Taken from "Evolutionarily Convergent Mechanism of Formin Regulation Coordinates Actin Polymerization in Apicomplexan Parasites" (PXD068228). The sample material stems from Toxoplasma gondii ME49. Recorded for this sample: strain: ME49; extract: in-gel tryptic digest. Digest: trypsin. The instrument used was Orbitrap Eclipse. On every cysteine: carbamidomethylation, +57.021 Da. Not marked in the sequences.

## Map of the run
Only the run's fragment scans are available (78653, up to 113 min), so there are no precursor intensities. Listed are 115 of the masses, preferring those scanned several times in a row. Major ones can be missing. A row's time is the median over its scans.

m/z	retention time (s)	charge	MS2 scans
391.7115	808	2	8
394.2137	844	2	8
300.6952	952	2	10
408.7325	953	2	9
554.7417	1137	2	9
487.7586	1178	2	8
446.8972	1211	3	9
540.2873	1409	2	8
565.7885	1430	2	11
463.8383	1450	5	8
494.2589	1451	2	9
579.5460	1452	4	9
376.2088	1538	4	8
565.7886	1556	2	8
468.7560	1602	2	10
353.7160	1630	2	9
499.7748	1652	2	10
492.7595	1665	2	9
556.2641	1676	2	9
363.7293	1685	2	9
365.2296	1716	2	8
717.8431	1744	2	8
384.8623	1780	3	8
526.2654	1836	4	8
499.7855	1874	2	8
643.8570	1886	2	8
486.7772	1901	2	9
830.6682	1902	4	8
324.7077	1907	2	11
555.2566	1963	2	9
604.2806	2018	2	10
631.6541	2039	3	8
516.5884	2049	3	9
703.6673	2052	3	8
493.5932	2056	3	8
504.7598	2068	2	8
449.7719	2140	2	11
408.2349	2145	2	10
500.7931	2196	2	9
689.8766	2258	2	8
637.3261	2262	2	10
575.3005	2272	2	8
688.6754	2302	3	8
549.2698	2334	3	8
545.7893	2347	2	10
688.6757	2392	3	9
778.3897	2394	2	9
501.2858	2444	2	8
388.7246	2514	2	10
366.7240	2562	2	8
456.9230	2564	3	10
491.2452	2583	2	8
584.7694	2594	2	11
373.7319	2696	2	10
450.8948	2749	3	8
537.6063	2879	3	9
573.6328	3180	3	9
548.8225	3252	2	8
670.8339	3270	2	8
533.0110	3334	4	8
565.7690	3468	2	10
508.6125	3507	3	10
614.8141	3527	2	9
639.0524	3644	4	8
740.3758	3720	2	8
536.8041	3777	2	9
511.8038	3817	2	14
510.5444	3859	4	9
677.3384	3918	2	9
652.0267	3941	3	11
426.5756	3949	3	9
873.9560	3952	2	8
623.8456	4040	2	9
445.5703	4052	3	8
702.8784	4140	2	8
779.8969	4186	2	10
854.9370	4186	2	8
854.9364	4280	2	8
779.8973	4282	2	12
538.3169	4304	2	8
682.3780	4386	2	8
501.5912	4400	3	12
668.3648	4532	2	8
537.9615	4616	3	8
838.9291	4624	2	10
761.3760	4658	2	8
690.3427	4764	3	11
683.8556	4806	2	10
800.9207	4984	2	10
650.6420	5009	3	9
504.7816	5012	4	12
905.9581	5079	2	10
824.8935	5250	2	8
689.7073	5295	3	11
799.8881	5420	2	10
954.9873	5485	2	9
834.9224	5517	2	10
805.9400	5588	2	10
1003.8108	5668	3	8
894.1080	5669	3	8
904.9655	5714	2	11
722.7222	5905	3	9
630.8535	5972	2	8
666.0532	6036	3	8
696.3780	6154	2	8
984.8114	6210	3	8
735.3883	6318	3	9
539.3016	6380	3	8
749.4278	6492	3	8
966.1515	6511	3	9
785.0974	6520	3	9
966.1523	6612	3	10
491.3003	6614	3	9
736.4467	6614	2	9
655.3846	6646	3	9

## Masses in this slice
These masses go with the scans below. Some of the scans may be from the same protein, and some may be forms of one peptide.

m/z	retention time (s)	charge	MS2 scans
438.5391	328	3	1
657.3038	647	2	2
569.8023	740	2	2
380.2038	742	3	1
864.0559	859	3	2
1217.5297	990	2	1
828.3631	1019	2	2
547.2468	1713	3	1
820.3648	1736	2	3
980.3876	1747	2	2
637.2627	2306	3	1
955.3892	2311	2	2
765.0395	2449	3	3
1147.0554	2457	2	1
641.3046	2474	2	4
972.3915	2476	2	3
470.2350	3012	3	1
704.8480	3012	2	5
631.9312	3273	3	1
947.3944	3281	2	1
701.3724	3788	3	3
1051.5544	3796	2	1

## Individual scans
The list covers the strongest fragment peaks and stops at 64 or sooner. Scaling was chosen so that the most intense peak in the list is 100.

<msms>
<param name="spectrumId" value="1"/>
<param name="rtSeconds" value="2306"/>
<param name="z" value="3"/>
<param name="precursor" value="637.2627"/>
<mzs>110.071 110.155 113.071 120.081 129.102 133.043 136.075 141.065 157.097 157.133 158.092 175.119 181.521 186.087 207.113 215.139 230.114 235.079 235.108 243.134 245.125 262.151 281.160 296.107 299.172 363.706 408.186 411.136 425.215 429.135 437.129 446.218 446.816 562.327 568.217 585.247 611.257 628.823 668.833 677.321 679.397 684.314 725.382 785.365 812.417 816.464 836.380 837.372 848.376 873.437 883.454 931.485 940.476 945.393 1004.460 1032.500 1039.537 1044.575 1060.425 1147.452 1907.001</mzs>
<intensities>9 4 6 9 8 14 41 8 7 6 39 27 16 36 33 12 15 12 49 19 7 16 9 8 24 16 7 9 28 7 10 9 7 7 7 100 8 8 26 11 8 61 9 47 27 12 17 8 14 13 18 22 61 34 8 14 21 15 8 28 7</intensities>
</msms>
Identified fragments: 175.119 y1, 262.151 y2, 425.215 y3, 585.247 y4, 684.314 y5, 785.365 y6, 945.393 y7, 1060.425 y8, 1147.452 y9, 186.087 b2, 299.172 b3, 245.125 y2-NH3, 408.186 y3-NH3, 568.217 y4-NH3, 281.160 b3-H2O, 158.092 a2, 215.139 LE-CO internal, 243.134 LE internal, 411.136 CYS internal, 133.043 imm C(cam), 136.075 imm Y
Candidates, best first:
- NALETSM[+15.9949]SDCTVCYSR - firm, 99%
From: Transmembrane protein (TGME49_311230, A0A125YPQ0)
Another precursor seems to contribute: YAVGASYTGVASK (2+, m/z 637.33): 235.108 b2, 725.382 y7, 812.417 y8, 883.454 y9, 940.476 y10, 1039.537 y11

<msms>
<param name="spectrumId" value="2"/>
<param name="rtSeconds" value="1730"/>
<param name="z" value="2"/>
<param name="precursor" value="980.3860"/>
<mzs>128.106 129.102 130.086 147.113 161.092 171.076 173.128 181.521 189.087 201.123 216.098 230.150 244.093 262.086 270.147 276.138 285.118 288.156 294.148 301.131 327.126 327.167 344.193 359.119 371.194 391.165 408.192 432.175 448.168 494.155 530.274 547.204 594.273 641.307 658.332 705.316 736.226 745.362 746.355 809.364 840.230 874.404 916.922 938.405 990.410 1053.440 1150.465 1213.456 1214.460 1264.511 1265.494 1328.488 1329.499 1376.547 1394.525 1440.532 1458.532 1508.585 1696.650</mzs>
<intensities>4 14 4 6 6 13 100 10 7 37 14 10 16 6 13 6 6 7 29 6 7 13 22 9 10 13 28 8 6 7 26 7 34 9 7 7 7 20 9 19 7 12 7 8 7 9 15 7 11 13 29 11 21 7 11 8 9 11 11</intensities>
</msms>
Identified fragments: 147.113 y1, 294.148 y2, 408.192 y3, 594.273 y4, 809.364 y6, 938.405 y7, 1053.440 y8, 1213.456 y9, 1328.488 y10, 201.123 b2, 288.156 b3, 129.102 y1-H2O, 130.086 y1-NH3, 230.150 y2-CH4SO, 276.138 y2-H2O, 344.193 y3-CH4SO, 391.165 y3-NH3, 530.274 y4-CH4SO, 658.332 y5-CH4SO, 745.362 y6-CH4SO, 874.404 y7-CH4SO, 270.147 b3-H2O, 371.194 b4-H2O, 173.128 a2, 161.092 ST-CO internal, 171.076 ST-H2O internal, 189.087 ST internal, 216.098 TN internal, 244.093 NE internal, 262.086 NM[+15.9949] internal, 301.131 WN internal, 359.119 NED internal, 432.175 STNE internal, 448.168 WNM[+15.9949] internal, 1214.460 y9 isotope
Candidates, best first:
- TVSTNEDCDESQWNM[+15.9949]K - firm, 99%
From: Transmembrane protein (TGME49_311230, A0A125YPQ0)

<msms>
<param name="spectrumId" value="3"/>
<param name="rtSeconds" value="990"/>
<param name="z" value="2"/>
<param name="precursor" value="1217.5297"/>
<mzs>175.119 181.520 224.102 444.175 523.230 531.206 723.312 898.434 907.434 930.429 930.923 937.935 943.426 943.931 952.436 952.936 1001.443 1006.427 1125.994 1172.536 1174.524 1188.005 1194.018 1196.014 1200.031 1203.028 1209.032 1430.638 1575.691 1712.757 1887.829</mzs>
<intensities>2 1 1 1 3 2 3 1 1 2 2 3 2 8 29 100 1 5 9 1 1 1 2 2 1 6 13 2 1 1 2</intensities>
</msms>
Identified fragments: 175.119 y1, 523.230 y4, 723.312 y6, 1006.427 y9, 952.436 y18++, 531.206 b6, 1430.638 y13-NH3, 943.426 y18-H2O++, 1001.443 y19-NH3++, 224.102 b3-H2O, 444.175 PGSSD internal
Candidates, best first:
- SPGSSDPSQGSPTSRPGEAETSCR - tentative, 60%
From: Transmembrane protein (TGME49_311230, A0A125YPQ0), if the peptide is right

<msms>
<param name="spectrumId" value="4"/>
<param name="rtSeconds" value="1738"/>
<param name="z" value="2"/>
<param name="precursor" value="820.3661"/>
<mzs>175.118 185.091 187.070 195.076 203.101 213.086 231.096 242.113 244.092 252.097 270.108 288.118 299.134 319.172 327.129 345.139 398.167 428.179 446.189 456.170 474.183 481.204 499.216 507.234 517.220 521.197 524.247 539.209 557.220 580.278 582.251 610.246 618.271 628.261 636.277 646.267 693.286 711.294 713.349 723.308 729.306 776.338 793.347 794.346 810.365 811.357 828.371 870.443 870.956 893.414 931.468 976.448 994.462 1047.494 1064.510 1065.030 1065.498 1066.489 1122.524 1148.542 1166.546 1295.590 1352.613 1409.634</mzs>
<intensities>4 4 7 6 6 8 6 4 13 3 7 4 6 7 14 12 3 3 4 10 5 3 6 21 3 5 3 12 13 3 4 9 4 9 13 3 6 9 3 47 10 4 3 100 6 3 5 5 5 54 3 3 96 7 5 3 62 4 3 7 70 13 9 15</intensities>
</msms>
Identified fragments: 175.118 y1, 319.172 y3, 507.234 y5, 636.277 y6, 723.308 y7, 794.346 y8, 893.414 y9, 994.462 y10, 1065.498 y11, 1166.546 y12, 1295.590 y13, 1352.613 y14, 1409.634 y15, 231.096 b2, 288.118 b3, 345.139 b4, 474.183 b5, 646.267 b7, 618.271 y6-H2O, 776.338 y8-H2O, 976.448 y10-H2O, 1047.494 y11-H2O, 524.247 y11-H2O++, 1148.542 y12-H2O, 213.086 b2-H2O, 270.108 b3-H2O, 327.129 b4-H2O, 456.170 b5-H2O, 557.220 b6-H2O, 628.261 b7-H2O, 729.306 b8-H2O, 828.371 b9-H2O, 203.101 a2, 446.189 a5, 811.357 parent-H2O++, 187.070 GE internal, 244.092 GGE internal
Candidates, best first:
- ETGGETATVASEGMGSR - firm, 99%
From: Transmembrane protein (TGME49_311230, A0A125YPQ0)

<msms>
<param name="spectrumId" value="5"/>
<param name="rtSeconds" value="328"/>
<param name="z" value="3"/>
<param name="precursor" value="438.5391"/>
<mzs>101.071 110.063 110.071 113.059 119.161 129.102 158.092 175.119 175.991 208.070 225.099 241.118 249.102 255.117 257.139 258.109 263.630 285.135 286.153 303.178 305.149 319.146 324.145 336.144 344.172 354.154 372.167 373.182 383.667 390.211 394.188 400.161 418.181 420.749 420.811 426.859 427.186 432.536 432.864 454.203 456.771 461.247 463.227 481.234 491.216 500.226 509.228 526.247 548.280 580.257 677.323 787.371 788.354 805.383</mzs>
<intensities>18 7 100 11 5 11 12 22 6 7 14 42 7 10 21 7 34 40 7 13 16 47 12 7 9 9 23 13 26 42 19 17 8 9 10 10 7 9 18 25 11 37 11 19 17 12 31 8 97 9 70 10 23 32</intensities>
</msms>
Identified fragments: 175.119 y1, 303.178 y3, 390.211 y4, 461.247 y5, 548.280 y6, 677.323 y7, 805.383 y8, 285.135 b2, 372.167 b3, 509.228 b4, 255.117 b4++, 319.146 b5++, 383.667 b6++, 427.186 b7++, 158.092 y1-NH3, 286.153 y3-NH3, 373.182 y4-NH3, 787.371 y8-H2O, 788.354 y8-NH3, 394.188 y8-H2O++, 580.257 y11-NH3++, 354.154 b3-H2O, 491.216 b4-H2O, 418.181 b7-H2O++, 257.139 a2, 344.172 a3, 481.234 a4, 432.536 parent-H2O+++, 432.864 parent-NH3+++, 225.099 SH internal, 258.109 QE internal, 500.226 FSHQ internal, 101.071 imm Q, 110.071 imm H
Candidates, best first:
- HFSHQESASGAR - firm, 99%
From: Transmembrane protein (TGME49_311230, A0A125YPQ0)

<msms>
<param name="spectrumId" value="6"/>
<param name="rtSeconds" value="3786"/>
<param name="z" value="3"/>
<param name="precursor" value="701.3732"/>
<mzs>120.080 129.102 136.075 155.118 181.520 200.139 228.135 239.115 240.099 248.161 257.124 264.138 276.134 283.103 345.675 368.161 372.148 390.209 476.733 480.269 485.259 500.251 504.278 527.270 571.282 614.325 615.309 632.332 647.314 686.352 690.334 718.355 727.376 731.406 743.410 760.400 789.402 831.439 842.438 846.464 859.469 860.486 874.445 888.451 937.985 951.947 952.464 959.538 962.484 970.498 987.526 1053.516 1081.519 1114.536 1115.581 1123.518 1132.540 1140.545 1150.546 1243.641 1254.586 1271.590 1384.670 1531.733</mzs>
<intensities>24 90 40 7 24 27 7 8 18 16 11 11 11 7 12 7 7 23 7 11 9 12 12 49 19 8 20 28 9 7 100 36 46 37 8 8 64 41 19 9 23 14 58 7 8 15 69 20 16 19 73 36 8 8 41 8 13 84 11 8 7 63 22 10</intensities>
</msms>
Identified fragments: 248.161 y2, 504.278 y4, 632.332 y5, 731.406 y6, 859.469 y7, 937.985 y15++, 228.135 b2, 727.376 b6, 874.445 b7, 987.526 b8, 1115.581 b9, 1243.641 b10, 686.352 b11++, 129.102 y1-H2O, 614.325 y5-H2O, 615.309 y5-NH3, 842.438 y7-NH3, 970.498 b8-NH3, 485.259 b8-H2O++, 200.139 a2, 959.538 a8, 120.080 imm F
Candidates, best first:
- VQDRLDFLQQQVQQQTK - firm, 99%
From: Transmembrane protein (TGME49_311230, A0A125YPQ0)
Another precursor seems to contribute: AKGDAGAFLMSTYVYHNTR (3+, m/z 701.34): 390.209 y3, 500.251 b6, 527.270 y4, 571.282 b7, 690.334 y5, 718.355 b8, 789.402 y6, 831.439 b9, 952.464 y7, 1053.516 y8, 1140.545 y9, 1271.590 y10, 1384.670 y11, 1531.733 y12

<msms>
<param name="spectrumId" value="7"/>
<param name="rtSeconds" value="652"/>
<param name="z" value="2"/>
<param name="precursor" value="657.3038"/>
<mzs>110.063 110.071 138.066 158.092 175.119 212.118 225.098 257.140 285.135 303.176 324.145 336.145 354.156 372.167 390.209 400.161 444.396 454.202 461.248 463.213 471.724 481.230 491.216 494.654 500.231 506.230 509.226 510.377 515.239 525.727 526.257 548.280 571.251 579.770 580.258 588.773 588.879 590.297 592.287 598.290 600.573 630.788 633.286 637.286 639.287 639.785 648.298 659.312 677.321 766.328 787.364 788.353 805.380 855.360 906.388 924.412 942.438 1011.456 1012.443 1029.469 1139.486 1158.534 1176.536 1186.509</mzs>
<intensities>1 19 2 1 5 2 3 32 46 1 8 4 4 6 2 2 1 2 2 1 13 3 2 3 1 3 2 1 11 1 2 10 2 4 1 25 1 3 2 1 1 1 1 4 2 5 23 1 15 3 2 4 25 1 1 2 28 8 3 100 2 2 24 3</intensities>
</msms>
The same neutral mass as scan 5, in a different charge state, but 5 min later. Recurring here: that scan's b4, y1, y3, y4, y5, y6, y7 and y8.
Identified fragments: 175.119 y1, 303.176 y3, 390.209 y4, 461.248 y5, 548.280 y6, 677.321 y7, 805.380 y8, 942.438 y9, 471.724 y9++, 1029.469 y10, 515.239 y10++, 1176.536 y11, 588.773 y11++, 285.135 b2, 372.167 b3, 509.226 b4, 637.286 b5, 766.328 b6, 1139.486 b11, 158.092 y1-NH3, 659.312 y7-H2O, 787.364 y8-H2O, 788.353 y8-NH3, 463.213 y9-NH3++, 1011.456 y10-H2O, 1012.443 y10-NH3, 506.230 y10-H2O++, 1158.534 y11-H2O, 579.770 y11-H2O++, 580.258 y11-NH3++, 354.156 b3-H2O, 491.216 b4-H2O, 906.388 b8-H2O, 525.727 b10-H2O++, 257.140 a2, 481.230 a4, 648.298 parent-H2O++, 225.098 SH internal, 110.071 imm H
Candidates, best first:
- HFSHQESASGAR - firm, 99%
From: Transmembrane protein (TGME49_311230, A0A125YPQ0)

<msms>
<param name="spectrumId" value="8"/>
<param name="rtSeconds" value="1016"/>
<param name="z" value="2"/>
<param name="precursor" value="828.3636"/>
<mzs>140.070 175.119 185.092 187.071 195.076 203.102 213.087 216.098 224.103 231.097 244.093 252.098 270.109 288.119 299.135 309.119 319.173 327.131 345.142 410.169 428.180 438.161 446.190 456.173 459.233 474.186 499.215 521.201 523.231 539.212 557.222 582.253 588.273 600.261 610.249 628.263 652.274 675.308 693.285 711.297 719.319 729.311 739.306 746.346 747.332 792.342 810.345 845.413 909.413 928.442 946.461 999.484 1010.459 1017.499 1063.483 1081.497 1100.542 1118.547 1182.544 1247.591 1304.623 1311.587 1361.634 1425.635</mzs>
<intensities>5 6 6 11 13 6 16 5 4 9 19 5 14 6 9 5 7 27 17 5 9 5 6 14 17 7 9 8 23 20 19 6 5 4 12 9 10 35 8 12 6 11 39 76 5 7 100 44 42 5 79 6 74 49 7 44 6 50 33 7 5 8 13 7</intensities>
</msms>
Compared with scan 4, this peptide measures about 16.00 Da heavier. Recurring here: scan 4's b2, b3, b4, b5, y1 and y3. Shifted by that mass: scan 4's y5 to 523.231, y6 to 652.274, y7 to 739.306, y8 to 810.345, y9 to 909.413.
Identified fragments: 175.119 y1, 319.173 y3, 523.231 y5, 652.274 y6, 739.306 y7, 810.345 y8, 909.413 y9, 1010.459 y10, 1081.497 y11, 1182.544 y12, 1311.587 y13, 1425.635 y15, 231.097 b2, 288.119 b3, 345.142 b4, 474.186 b5, 459.233 y5-CH4SO, 588.273 y6-CH4SO, 675.308 y7-CH4SO, 746.346 y8-CH4SO, 845.413 y9-CH4SO, 946.461 y10-CH4SO, 1017.499 y11-CH4SO, 1063.483 y11-H2O, 1118.547 y12-CH4SO, 1247.591 y13-CH4SO, 1361.634 y15-CH4SO, 213.087 b2-H2O, 270.109 b3-H2O, 327.131 b4-H2O, 456.173 b5-H2O, 557.222 b6-H2O, 628.263 b7-H2O, 729.311 b8-H2O, 203.102 a2, 446.190 a5, 187.071 GE internal, 216.098 TGG internal, 244.093 GGE internal
Candidates, best first:
- ETGGETATVASEGM[+15.9949]GSR - firm, 99%
From: Transmembrane protein (TGME49_311230, A0A125YPQ0)

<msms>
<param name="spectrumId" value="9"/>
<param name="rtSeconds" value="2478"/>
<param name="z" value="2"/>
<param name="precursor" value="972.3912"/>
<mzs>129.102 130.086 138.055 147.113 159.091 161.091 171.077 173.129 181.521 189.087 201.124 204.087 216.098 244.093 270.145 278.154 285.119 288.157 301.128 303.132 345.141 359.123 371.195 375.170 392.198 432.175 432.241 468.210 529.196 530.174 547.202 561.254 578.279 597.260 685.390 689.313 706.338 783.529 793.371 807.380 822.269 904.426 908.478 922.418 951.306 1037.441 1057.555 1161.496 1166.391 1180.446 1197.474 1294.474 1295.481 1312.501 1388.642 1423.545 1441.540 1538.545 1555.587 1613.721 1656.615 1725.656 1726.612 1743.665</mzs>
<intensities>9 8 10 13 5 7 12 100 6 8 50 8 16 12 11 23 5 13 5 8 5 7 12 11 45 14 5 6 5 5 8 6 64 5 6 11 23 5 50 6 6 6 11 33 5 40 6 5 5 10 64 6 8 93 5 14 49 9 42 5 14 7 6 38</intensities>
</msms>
Relative to scan 2, the neutral mass is about 15.99 Da lighter. The peaks in common include scan 2's b2, b3 and y1. Shifted by that mass: scan 2's y2 to 278.154, y3 to 392.198, y4 to 578.279, y6 to 793.371, y7 to 922.418.
Identified fragments: 147.113 y1, 278.154 y2, 392.198 y3, 578.279 y4, 706.338 y5, 793.371 y6, 922.418 y7, 1037.441 y8, 1197.474 y9, 1312.501 y10, 1441.540 y11, 1555.587 y12, 1743.665 y14, 201.124 b2, 288.157 b3, 129.102 y1-H2O, 130.086 y1-NH3, 375.170 y3-NH3, 561.254 y4-NH3, 689.313 y5-NH3, 1180.446 y9-NH3, 1295.481 y10-NH3, 1725.656 y14-H2O, 270.145 b3-H2O, 371.195 b4-H2O, 173.129 a2, 161.091 ST-CO internal, 171.077 ST-H2O internal, 189.087 ST internal, 216.098 TN internal, 244.093 NE internal, 285.119 STN-H2O internal, 301.128 WN internal, 303.132 STN internal, 345.141 TNE internal, 359.123 NED internal, 432.175 WNM internal, 159.091 imm W
Candidates, best first:
- TVSTNEDCDESQWNMK - firm, 99%
From: Transmembrane protein (TGME49_311230, A0A125YPQ0)

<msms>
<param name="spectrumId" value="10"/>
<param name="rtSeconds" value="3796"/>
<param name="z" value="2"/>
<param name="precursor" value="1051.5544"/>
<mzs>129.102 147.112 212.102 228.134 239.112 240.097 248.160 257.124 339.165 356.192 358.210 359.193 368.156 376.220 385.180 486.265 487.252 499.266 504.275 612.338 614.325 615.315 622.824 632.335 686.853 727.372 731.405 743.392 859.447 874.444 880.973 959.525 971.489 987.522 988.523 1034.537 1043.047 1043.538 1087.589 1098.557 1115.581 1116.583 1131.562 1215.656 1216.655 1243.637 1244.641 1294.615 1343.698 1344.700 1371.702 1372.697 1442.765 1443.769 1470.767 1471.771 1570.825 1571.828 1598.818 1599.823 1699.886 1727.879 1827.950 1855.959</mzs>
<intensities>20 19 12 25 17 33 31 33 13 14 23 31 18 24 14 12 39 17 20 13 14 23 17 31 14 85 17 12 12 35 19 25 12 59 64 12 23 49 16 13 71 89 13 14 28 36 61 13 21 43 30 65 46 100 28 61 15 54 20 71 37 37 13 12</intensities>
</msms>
Same neutral mass as scan 6, at another charge and at about the same time. Recurring here: scan 6's b7, b8, b9, b10, y2, y4, y5 and y6.
Identified fragments: 147.112 y1, 248.160 y2, 376.220 y3, 504.275 y4, 632.335 y5, 731.405 y6, 228.134 b2, 499.266 b4, 612.338 b5, 727.372 b6, 874.444 b7, 987.522 b8, 1115.581 b9, 1243.637 b10, 1371.702 b11, 1470.767 b12, 1598.818 b13, 129.102 y1-H2O, 358.210 y3-H2O, 359.193 y3-NH3, 486.265 y4-H2O, 487.252 y4-NH3, 614.325 y5-H2O, 615.315 y5-NH3, 1098.557 b9-NH3, 959.525 a8, 1087.589 a9, 1343.698 a11, 1442.765 a12, 1570.825 a13, 1043.047 parent-NH3++, 356.192 QQV internal, 385.180 QQQ internal, 988.523 b8 isotope, 1116.583 b9 isotope
Candidates, best first:
- VQDRLDFLQQQVQQQTK - firm, 99%
From: Transmembrane protein (TGME49_311230, A0A125YPQ0)

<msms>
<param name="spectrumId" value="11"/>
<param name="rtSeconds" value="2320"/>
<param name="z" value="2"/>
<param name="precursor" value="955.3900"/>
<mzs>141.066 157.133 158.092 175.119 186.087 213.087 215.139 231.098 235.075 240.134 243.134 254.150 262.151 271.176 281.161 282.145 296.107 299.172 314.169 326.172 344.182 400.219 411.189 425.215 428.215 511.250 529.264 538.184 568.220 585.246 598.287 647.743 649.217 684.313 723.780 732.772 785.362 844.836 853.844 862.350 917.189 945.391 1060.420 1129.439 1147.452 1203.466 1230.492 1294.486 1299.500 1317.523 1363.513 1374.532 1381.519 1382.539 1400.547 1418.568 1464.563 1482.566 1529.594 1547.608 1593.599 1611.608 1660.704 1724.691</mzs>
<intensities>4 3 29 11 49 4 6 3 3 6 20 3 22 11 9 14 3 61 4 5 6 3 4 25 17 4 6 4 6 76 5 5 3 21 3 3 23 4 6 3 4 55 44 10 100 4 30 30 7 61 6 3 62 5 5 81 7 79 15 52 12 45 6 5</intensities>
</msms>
The same neutral mass as scan 1, at another charge and at about the same time. The peaks in common include that scan's y2, y3, y4, y5, y6, y7, y8 and y9.
Identified fragments: 175.119 y1, 262.151 y2, 425.215 y3, 585.246 y4, 684.313 y5, 785.362 y6, 945.391 y7, 1060.420 y8, 1147.452 y9, 1294.486 y10, 647.743 y10++, 1381.519 y11, 1482.566 y12, 1611.608 y13, 1724.691 y14, 186.087 b2, 299.172 b3, 428.215 b4, 529.264 b5, 568.220 y4-NH3, 1129.439 y9-H2O, 1230.492 y10-CH4SO, 1317.523 y11-CH4SO, 1363.513 y11-H2O, 1418.568 y12-CH4SO, 1464.563 y12-H2O, 1547.608 y13-CH4SO, 1593.599 y13-H2O, 1660.704 y14-CH4SO, 853.844 y14-H2O++, 281.161 b3-H2O, 282.145 b3-NH3, 411.189 b4-NH3, 511.250 b5-H2O, 598.287 b6-H2O, 158.092 a2, 271.176 a3, 400.219 a4, 213.087 ET-H2O internal, 215.139 LE-CO internal, 231.098 ET internal, 235.075 SM[+15.9949] internal, 243.134 LE internal, 314.169 ALE internal, 326.172 LET-H2O internal, 344.182 LET internal
Candidates, best first:
- NALETSM[+15.9949]SDCTVCYSR - firm, 99%
From: Transmembrane protein (TGME49_311230, A0A125YPQ0)

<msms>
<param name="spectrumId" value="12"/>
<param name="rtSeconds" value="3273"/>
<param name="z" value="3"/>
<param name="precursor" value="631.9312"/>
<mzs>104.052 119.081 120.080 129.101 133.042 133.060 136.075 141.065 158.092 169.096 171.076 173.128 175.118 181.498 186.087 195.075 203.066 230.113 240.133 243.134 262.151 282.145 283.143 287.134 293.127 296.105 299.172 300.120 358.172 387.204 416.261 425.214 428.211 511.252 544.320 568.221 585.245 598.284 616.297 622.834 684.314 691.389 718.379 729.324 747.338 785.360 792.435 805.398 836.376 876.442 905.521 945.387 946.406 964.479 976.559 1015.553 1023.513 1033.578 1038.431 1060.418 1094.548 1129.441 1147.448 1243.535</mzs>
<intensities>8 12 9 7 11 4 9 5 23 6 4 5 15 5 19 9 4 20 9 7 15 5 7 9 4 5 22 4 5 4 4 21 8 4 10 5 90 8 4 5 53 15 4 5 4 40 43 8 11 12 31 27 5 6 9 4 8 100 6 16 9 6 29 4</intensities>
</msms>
Compared with scan 11, this peptide measures about 15.99 Da lighter. Recurring here: scan 11's y2, y3, y4, y5, y6, y7, y8 and y9.
Identified fragments: 175.118 y1, 262.151 y2, 425.214 y3, 585.245 y4, 293.127 y4++, 684.314 y5, 785.360 y6, 945.387 y7, 1060.418 y8, 1147.448 y9, 186.087 b2, 299.172 b3, 428.211 b4, 616.297 b6, 747.338 b7, 568.221 y4-NH3, 1129.441 y9-H2O, 282.145 b3-NH3, 511.252 b5-H2O, 598.284 b6-H2O, 729.324 b7-H2O, 158.092 a2, 203.066 SD internal, 243.134 LE internal, 104.052 imm M, 133.042 imm C(cam), 136.075 imm Y
Candidates, best first:
- NALETSMSDCTVCYSR - firm, 99%
From: Transmembrane protein (TGME49_311230, A0A125YPQ0)

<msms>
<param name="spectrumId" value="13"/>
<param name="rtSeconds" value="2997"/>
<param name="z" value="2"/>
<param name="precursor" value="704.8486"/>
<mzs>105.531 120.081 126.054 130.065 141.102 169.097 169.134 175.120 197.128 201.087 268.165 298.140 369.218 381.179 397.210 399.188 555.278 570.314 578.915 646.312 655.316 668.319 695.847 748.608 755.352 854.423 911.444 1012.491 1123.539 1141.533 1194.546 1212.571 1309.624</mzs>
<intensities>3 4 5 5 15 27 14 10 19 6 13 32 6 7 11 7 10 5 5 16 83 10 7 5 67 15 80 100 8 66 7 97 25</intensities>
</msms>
Identified fragments: 175.120 y1, 668.319 y5, 755.352 y6, 854.423 y7, 911.444 y8, 1012.491 y9, 1141.533 y10, 1212.571 y11, 1309.624 y12, 655.316 y12++, 197.128 b2, 268.165 b3, 397.210 b4, 555.278 b6, 646.312 y12-H2O++, 169.134 a2, 695.847 parent-H2O++, 141.102 PA-CO internal, 169.097 PA internal, 201.087 AE internal, 298.140 PAE internal, 399.188 PAET internal, 120.081 imm F
Candidates, best first:
- VPAETGVSSCVFR - firm, 99%
From: Transmembrane protein (TGME49_311230, A0A125YPQ0)

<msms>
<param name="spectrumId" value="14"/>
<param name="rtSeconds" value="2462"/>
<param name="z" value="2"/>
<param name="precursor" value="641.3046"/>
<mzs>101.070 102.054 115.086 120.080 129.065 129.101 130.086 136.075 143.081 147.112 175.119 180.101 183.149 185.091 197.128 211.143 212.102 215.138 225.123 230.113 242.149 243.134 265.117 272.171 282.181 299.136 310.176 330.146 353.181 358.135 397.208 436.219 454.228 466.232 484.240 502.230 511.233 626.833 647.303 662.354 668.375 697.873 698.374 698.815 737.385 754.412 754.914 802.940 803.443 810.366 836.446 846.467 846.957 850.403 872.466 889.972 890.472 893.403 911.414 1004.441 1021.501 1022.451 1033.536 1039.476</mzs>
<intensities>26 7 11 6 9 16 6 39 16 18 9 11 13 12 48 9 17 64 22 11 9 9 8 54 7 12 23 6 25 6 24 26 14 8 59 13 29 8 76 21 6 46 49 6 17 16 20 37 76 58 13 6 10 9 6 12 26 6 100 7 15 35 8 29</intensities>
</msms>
Identified fragments: 147.112 y1, 310.176 y2, 397.208 y3, 484.240 y4, 647.303 y5, 810.366 y6, 911.414 y7, 1039.476 y8, 243.134 b2, 129.101 y1-H2O, 130.086 y1-NH3, 466.232 y4-H2O, 893.403 y7-H2O, 1022.451 y8-NH3, 511.233 y8-H2O++, 225.123 b2-H2O, 353.181 b3-H2O, 454.228 b4-H2O, 102.054 a1, 215.138 a2, 212.102 QT-H2O internal, 230.113 QT internal, 242.149 LQ internal, 265.117 TY internal, 101.070 imm Q, 136.075 imm Y
Candidates, best first:
- ELQTYYSSYK - firm, 99%
From: Transmembrane protein (TGME49_311230, A0A125YPQ0)

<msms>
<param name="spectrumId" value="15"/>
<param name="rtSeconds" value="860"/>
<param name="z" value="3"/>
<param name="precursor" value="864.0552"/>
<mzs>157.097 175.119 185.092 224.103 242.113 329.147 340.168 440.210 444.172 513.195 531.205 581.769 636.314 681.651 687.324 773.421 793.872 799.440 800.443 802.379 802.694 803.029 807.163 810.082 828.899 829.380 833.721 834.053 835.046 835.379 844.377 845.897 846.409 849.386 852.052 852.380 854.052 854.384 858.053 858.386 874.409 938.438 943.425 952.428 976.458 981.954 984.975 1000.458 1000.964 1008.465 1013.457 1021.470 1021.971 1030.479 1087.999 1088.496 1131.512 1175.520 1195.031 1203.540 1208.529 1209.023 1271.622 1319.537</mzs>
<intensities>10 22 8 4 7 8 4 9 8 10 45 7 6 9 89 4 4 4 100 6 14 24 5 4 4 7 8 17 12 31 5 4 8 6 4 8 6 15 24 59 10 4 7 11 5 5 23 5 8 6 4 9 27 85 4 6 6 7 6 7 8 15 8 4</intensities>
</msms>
Identified fragments: 175.119 y1, 340.168 y5++, 440.210 y7++, 1008.465 y8, 581.769 y10++, 802.379 y14++, 845.897 y15++, 874.409 y16++, 938.438 y17++, 981.954 y18++, 1030.479 y19++, 1087.999 y20++, 1131.512 y21++, 1203.540 y23++, 802.694 y23+++, 835.046 y24+++, 185.092 b2, 242.113 b3, 329.147 b4, 531.205 b6, 1208.529 b24++, 793.872 y14-NH3++, 1021.470 y19-H2O++, 1021.971 y19-NH3++, 1195.031 y23-NH3++, 224.103 b3-H2O, 513.195 b6-H2O, 157.097 a2, 858.053 parent-H2O+++, 858.386 parent-NH3+++, 444.172 PGSSD internal, 803.029 y23+++ isotope, 835.379 y24+++ isotope, 1088.496 y20++ isotope, 1209.023 b24++ isotope
Candidates, best first:
- SPGSSDPSQGSPTSRPGEAETSCRR - firm, 99%
From: Transmembrane protein (TGME49_311230, A0A125YPQ0)

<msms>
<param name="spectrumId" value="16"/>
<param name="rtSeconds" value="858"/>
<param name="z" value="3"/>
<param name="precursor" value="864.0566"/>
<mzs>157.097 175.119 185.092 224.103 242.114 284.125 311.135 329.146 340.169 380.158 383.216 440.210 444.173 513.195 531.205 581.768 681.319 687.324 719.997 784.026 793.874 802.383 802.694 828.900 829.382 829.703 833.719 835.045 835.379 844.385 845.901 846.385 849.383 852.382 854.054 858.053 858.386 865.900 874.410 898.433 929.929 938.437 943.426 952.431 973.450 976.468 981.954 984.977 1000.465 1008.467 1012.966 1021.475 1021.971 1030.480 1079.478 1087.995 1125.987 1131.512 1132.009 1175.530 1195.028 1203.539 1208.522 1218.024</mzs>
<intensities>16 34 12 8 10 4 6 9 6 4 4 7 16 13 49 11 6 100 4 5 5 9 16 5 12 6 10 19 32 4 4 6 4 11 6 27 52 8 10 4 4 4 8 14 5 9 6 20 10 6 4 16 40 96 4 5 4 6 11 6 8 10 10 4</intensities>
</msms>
Same precursor as scan 15 and at about the same time. Shared peaks include that scan's y17++, y18++, y19++, y20++, y21++, y23++, y23+++ and y24+++.
Identified fragments: 175.119 y1, 340.169 y5++, 440.210 y7++, 581.768 y10++, 802.383 y14++, 845.901 y15++, 874.410 y16++, 938.437 y17++, 981.954 y18++, 1030.480 y19++, 1087.995 y20++, 1131.512 y21++, 1203.539 y23++, 802.694 y23+++, 835.045 y24+++, 185.092 b2, 242.114 b3, 329.146 b4, 531.205 b6, 1208.522 b24++, 793.874 y14-NH3++, 865.900 y16-NH3++, 929.929 y17-NH3++, 973.450 y18-NH3++, 1021.475 y19-H2O++, 1021.971 y19-NH3++, 1079.478 y20-NH3++, 1195.028 y23-NH3++, 224.103 b3-H2O, 311.135 b4-H2O, 513.195 b6-H2O, 157.097 a2, 858.053 parent-H2O+++, 858.386 parent-NH3+++, 284.125 PGE internal, 444.173 PGSSD internal, 835.379 y24+++ isotope, 1132.009 y21++ isotope
Candidates, best first:
- SPGSSDPSQGSPTSRPGEAETSCRR - firm, 99%
From: Transmembrane protein (TGME49_311230, A0A125YPQ0)

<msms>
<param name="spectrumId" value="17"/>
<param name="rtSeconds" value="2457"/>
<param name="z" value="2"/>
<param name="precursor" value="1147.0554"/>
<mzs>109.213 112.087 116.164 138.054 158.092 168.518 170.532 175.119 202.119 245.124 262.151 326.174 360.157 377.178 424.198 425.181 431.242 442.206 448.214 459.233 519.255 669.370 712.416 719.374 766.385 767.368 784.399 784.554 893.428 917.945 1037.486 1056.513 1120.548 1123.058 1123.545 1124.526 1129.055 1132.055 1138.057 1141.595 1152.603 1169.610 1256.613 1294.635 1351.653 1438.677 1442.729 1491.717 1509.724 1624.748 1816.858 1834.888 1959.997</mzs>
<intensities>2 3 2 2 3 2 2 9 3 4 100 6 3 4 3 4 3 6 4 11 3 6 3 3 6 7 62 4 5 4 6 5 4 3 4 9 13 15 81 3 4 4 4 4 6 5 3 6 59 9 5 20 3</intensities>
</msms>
Identified fragments: 175.119 y1, 262.151 y2, 377.178 y3, 448.214 y4, 519.255 y5, 719.374 y7, 893.428 y9, 1037.486 y11, 1124.526 y12, 1294.635 y14, 1351.653 y15, 1438.677 y16, 1509.724 y17, 1624.748 y18, 1834.888 y20, 917.945 y20++, 459.233 b4, 669.370 b6, 784.399 b7, 1056.513 b11, 1169.610 b12, 1256.613 b13, 158.092 y1-NH3, 245.124 y2-NH3, 360.157 y3-NH3, 1491.717 y17-H2O, 1816.858 y20-H2O, 442.206 b4-NH3, 766.385 b7-H2O, 767.368 b7-NH3, 1141.595 a12, 1138.057 parent-H2O++, 326.174 PLD internal, 112.087 imm R-NH3
Candidates, best first:
- QSSRPLDASGGISGSSSSLAADSR - firm, 99%
From: Transmembrane protein (TGME49_311230, A0A125YPQ0)

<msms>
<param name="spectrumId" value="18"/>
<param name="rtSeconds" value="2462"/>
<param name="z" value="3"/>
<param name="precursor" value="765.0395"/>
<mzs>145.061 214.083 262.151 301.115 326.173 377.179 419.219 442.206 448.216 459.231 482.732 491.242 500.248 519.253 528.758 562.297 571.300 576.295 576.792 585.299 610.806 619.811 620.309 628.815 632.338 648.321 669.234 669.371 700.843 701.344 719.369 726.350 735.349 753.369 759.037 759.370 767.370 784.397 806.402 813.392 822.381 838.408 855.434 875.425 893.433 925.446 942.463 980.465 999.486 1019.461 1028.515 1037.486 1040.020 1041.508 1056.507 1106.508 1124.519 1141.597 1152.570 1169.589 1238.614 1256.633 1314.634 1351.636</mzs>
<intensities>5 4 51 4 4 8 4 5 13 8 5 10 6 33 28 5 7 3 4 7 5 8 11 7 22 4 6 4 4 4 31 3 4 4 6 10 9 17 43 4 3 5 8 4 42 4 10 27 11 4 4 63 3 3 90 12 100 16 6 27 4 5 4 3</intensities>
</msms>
Same neutral mass as scan 17, at another charge and at about the same time. Shared peaks include scan 17's y3, y4, y5, y7, y9, y11, y12 and y15.
Identified fragments: 262.151 y2, 377.179 y3, 448.216 y4, 519.253 y5, 632.338 y6, 719.369 y7, 806.402 y8, 893.433 y9, 980.465 y10, 1037.486 y11, 1124.519 y12, 1351.636 y15, 459.231 b4, 669.371 b6, 784.397 b7, 855.434 b8, 942.463 b9, 999.486 b10, 500.248 b10++, 1056.507 b11, 528.758 b11++, 1169.589 b12, 585.299 b12++, 1256.633 b13, 628.815 b13++, 700.843 b15++, 875.425 y9-H2O, 1106.508 y12-H2O, 442.206 b4-NH3, 767.370 b7-NH3, 838.408 b8-NH3, 419.219 b8-H2O++, 925.446 b9-NH3, 491.242 b10-H2O++, 1152.570 b12-NH3, 576.295 b12-H2O++, 576.792 b12-NH3++, 1238.614 b13-H2O, 619.811 b13-H2O++, 620.309 b13-NH3++, 648.321 b14-H2O++, 735.349 b16-H2O++, 822.381 b18-H2O++, 1028.515 a11, 1141.597 a12, 759.037 parent-H2O+++, 759.370 parent-NH3+++, 145.061 SG internal, 326.173 PLD internal, 701.344 b15++ isotope
Candidates, best first:
- QSSRPLDASGGISGSSSSLAADSR - firm, 99%
From: Transmembrane protein (TGME49_311230, A0A125YPQ0)

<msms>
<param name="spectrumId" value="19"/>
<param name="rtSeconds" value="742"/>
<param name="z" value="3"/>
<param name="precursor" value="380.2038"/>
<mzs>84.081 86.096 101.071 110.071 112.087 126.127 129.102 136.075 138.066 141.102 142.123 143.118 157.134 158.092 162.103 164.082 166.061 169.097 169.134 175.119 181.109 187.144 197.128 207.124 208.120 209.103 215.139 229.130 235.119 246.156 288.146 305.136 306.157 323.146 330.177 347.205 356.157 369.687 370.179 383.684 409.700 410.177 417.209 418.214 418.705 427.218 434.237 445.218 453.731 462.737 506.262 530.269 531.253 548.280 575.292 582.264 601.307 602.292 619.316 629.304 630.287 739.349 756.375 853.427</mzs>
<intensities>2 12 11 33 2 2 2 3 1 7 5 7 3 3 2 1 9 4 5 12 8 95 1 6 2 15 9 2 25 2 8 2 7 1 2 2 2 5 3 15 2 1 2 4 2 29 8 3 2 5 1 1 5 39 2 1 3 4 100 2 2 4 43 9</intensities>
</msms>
Identified fragments: 175.119 y1, 246.156 y2, 347.205 y3, 434.237 y4, 548.280 y5, 619.316 y6, 756.375 y7, 853.427 y8, 427.218 y8++, 462.737 y9++, 215.139 b2, 158.092 y1-NH3, 229.130 y2-NH3, 330.177 y3-NH3, 417.209 y4-NH3, 530.269 y5-H2O, 531.253 y5-NH3, 601.307 y6-H2O, 602.292 y6-NH3, 739.349 y7-NH3, 369.687 y7-H2O++, 370.179 y7-NH3++, 418.214 y8-H2O++, 418.705 y8-NH3++, 453.731 y9-H2O++, 197.128 b2-H2O, 187.144 a2, 141.102 AP-CO internal, 169.097 AP internal, 181.109 HA-CO internal, 207.124 PH-CO internal, 209.103 HA internal, 235.119 PH internal, 306.157 APH internal, 323.146 HAN internal, 410.177 HANS internal, 86.096 imm L/I, 110.071 imm H, 112.087 imm R-NH3
Candidates, best first:
- TLAPHANSTAR - firm, 99%
From: Transmembrane protein (TGME49_311230, A0A125YPQ0)

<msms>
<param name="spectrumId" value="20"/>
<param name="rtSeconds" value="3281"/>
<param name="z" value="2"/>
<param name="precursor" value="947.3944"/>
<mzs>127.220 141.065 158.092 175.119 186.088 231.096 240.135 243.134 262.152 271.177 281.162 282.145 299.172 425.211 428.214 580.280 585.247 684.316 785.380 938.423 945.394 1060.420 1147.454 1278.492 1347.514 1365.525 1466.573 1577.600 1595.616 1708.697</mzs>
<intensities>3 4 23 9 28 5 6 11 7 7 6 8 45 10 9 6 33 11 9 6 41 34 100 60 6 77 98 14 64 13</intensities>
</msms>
The same neutral mass as scan 12, in a different charge state and at about the same time. Shared peaks include scan 12's y1, y2, y3, y4, y5, y7, y8 and y9.
Identified fragments: 175.119 y1, 262.152 y2, 425.211 y3, 585.247 y4, 684.316 y5, 945.394 y7, 1060.420 y8, 1147.454 y9, 1278.492 y10, 1365.525 y11, 1466.573 y12, 1595.616 y13, 1708.697 y14, 186.088 b2, 299.172 b3, 428.214 b4, 1347.514 y11-H2O, 1577.600 y13-H2O, 281.162 b3-H2O, 282.145 b3-NH3, 158.092 a2, 271.177 a3, 231.096 ET internal, 243.134 LE internal
Candidates, best first:
- NALETSMSDCTVCYSR - firm, 99%
From: Transmembrane protein (TGME49_311230, A0A125YPQ0)

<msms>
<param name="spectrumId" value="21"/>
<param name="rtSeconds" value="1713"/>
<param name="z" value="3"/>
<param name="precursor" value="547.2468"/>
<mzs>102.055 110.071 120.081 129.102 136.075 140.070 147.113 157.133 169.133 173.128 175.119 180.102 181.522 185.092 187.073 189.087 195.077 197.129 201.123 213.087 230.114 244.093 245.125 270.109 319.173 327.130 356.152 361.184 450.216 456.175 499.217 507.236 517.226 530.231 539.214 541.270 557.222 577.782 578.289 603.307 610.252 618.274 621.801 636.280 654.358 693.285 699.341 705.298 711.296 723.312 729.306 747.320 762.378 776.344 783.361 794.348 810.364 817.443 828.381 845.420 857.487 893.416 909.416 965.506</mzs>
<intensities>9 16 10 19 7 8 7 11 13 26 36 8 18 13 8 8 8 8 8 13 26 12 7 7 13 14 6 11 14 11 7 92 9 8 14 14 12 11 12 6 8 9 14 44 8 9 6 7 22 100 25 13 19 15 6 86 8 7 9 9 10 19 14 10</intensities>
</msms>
The same neutral mass as scan 4, at another charge and at about the same time. Recurring here: scan 4's y1, y3, y5, y6, y7, y8 and y9.
Identified fragments: 175.119 y1, 319.173 y3, 450.216 y4, 507.236 y5, 636.280 y6, 723.312 y7, 794.348 y8, 893.416 y9, 747.320 b8, 245.125 y2-NH3, 618.274 y6-H2O, 705.298 y7-H2O, 776.344 y8-H2O, 213.087 b2-H2O, 270.109 b3-H2O, 327.130 b4-H2O, 456.175 b5-H2O, 557.222 b6-H2O, 729.306 b8-H2O, 828.381 b9-H2O, 102.055 a1, 173.128 TV-CO internal, 187.073 GE internal, 201.123 TV internal, 244.093 GGE internal
Candidates, best first:
- ETGGETATVASEGMGSR - firm, 99%
From: Transmembrane protein (TGME49_311230, A0A125YPQ0)

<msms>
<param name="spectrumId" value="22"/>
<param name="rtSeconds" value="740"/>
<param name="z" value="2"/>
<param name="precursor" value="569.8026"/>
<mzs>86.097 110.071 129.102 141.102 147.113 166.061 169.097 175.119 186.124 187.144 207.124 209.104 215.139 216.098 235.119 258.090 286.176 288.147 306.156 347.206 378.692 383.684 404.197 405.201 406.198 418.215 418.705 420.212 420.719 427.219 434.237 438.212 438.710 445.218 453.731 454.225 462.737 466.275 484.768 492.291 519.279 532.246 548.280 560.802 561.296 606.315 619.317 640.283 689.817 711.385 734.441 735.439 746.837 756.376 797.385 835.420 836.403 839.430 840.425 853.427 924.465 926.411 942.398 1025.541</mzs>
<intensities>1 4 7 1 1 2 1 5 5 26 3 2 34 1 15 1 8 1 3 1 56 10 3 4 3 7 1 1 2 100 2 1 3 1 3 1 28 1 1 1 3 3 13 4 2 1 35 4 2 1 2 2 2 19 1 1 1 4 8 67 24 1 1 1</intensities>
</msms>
Same neutral mass as scan 19, at another charge and at about the same time. Shared peaks include scan 19's y3, y4, y5, y6, y7, y8, y8++ and y9++.
Identified fragments: 175.119 y1, 347.206 y3, 434.237 y4, 548.280 y5, 619.317 y6, 756.376 y7, 378.692 y7++, 853.427 y8, 427.219 y8++, 924.465 y9, 462.737 y9++, 519.279 y10++, 215.139 b2, 286.176 b3, 835.420 y8-H2O, 836.403 y8-NH3, 418.215 y8-H2O++, 418.705 y8-NH3++, 453.731 y9-H2O++, 454.225 y9-NH3++, 438.710 b9-NH3++, 187.144 a2, 560.802 parent-H2O++, 141.102 AP-CO internal, 169.097 AP internal, 207.124 PH-CO internal, 209.104 HA internal, 235.119 PH internal, 306.156 APH internal, 86.097 imm L/I, 110.071 imm H
Candidates, best first:
- TLAPHANSTAR - firm, 99%
From: Transmembrane protein (TGME49_311230, A0A125YPQ0)

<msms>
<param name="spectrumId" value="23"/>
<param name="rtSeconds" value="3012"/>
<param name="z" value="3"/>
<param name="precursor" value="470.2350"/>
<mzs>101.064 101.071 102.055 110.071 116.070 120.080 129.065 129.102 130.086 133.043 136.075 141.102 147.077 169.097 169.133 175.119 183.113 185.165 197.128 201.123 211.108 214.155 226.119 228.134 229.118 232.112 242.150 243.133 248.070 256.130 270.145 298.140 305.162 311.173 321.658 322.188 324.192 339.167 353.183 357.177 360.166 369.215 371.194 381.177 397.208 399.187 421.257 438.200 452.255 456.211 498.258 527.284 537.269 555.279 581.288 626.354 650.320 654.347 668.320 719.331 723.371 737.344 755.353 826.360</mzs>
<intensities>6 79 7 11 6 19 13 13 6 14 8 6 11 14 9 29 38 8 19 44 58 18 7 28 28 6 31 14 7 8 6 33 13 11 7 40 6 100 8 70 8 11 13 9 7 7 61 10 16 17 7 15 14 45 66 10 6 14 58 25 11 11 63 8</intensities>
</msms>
Same neutral mass as scan 13, in a different charge state and at about the same time. Recurring here: that scan's b2, b4, b6, y1, y5 and y6.
Identified fragments: 175.119 y1, 322.188 y2, 421.257 y3, 581.288 y4, 668.320 y5, 755.353 y6, 197.128 b2, 397.208 b4, 498.258 b5, 555.279 b6, 654.347 b7, 305.162 y2-NH3, 737.344 y6-H2O, 537.269 b6-H2O, 723.371 b8-H2O, 169.133 a2, 369.215 a4, 527.284 a6, 626.354 a7, 298.140 PAE internal, 399.187 PAET internal, 456.211 PAETG internal, 102.055 imm E, 120.080 imm F, 133.043 imm C(cam)
Candidates, best first:
- VPAETGVSSCVFR - firm, 99%
From: Transmembrane protein (TGME49_311230, A0A125YPQ0)

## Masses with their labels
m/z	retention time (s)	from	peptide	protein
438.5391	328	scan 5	HFSHQESASGAR	Transmembrane protein (A0A125YPQ0)
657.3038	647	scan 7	HFSHQESASGAR	Transmembrane protein (A0A125YPQ0)
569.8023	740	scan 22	TLAPHANSTAR	Transmembrane protein (A0A125YPQ0)
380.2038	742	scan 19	TLAPHANSTAR	Transmembrane protein (A0A125YPQ0)
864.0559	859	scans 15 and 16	SPGSSDPSQGSPTSRPGEAETSCRR	Transmembrane protein (A0A125YPQ0)
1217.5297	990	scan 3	SPGSSDPSQGSPTSRPGEAETSCR (uncertain)	Transmembrane protein (A0A125YPQ0), if the peptide is right
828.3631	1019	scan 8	ETGGETATVASEGM[+15.9949]GSR	Transmembrane protein (A0A125YPQ0)
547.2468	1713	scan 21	ETGGETATVASEGMGSR	Transmembrane protein (A0A125YPQ0)
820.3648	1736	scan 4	ETGGETATVASEGMGSR	Transmembrane protein (A0A125YPQ0)
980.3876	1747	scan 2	TVSTNEDCDESQWNM[+15.9949]K	Transmembrane protein (A0A125YPQ0)
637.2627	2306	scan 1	NALETSM[+15.9949]SDCTVCYSR	Transmembrane protein (A0A125YPQ0)
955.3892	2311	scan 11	NALETSM[+15.9949]SDCTVCYSR	Transmembrane protein (A0A125YPQ0)
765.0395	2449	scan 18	QSSRPLDASGGISGSSSSLAADSR	Transmembrane protein (A0A125YPQ0)
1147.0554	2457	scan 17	QSSRPLDASGGISGSSSSLAADSR	Transmembrane protein (A0A125YPQ0)
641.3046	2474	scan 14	ELQTYYSSYK	Transmembrane protein (A0A125YPQ0)
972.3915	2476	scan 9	TVSTNEDCDESQWNMK	Transmembrane protein (A0A125YPQ0)
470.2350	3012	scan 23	VPAETGVSSCVFR	Transmembrane protein (A0A125YPQ0)
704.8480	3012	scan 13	VPAETGVSSCVFR	Transmembrane protein (A0A125YPQ0)
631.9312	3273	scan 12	NALETSMSDCTVCYSR	Transmembrane protein (A0A125YPQ0)
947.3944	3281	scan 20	NALETSMSDCTVCYSR	Transmembrane protein (A0A125YPQ0)
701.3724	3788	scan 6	VQDRLDFLQQQVQQQTK	Transmembrane protein (A0A125YPQ0)
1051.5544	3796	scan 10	VQDRLDFLQQQVQQQTK	Transmembrane protein (A0A125YPQ0)

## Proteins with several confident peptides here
- Scans 1, 2, 4, 5, 6, 7, 8, 9, 10, 11, 12, 13, 14, 15, 16, 17, 18, 19, 20, 21, 22 and 23: 10 peptides of Transmembrane protein (TGME49_311230, A0A125YPQ0). These scans cover residues 3275-3336, 3366-3394, 3412-3422, 3454-3469, 3489-3515 and 3522-3537 of its 4690 residues. Scan 3 may belong here too.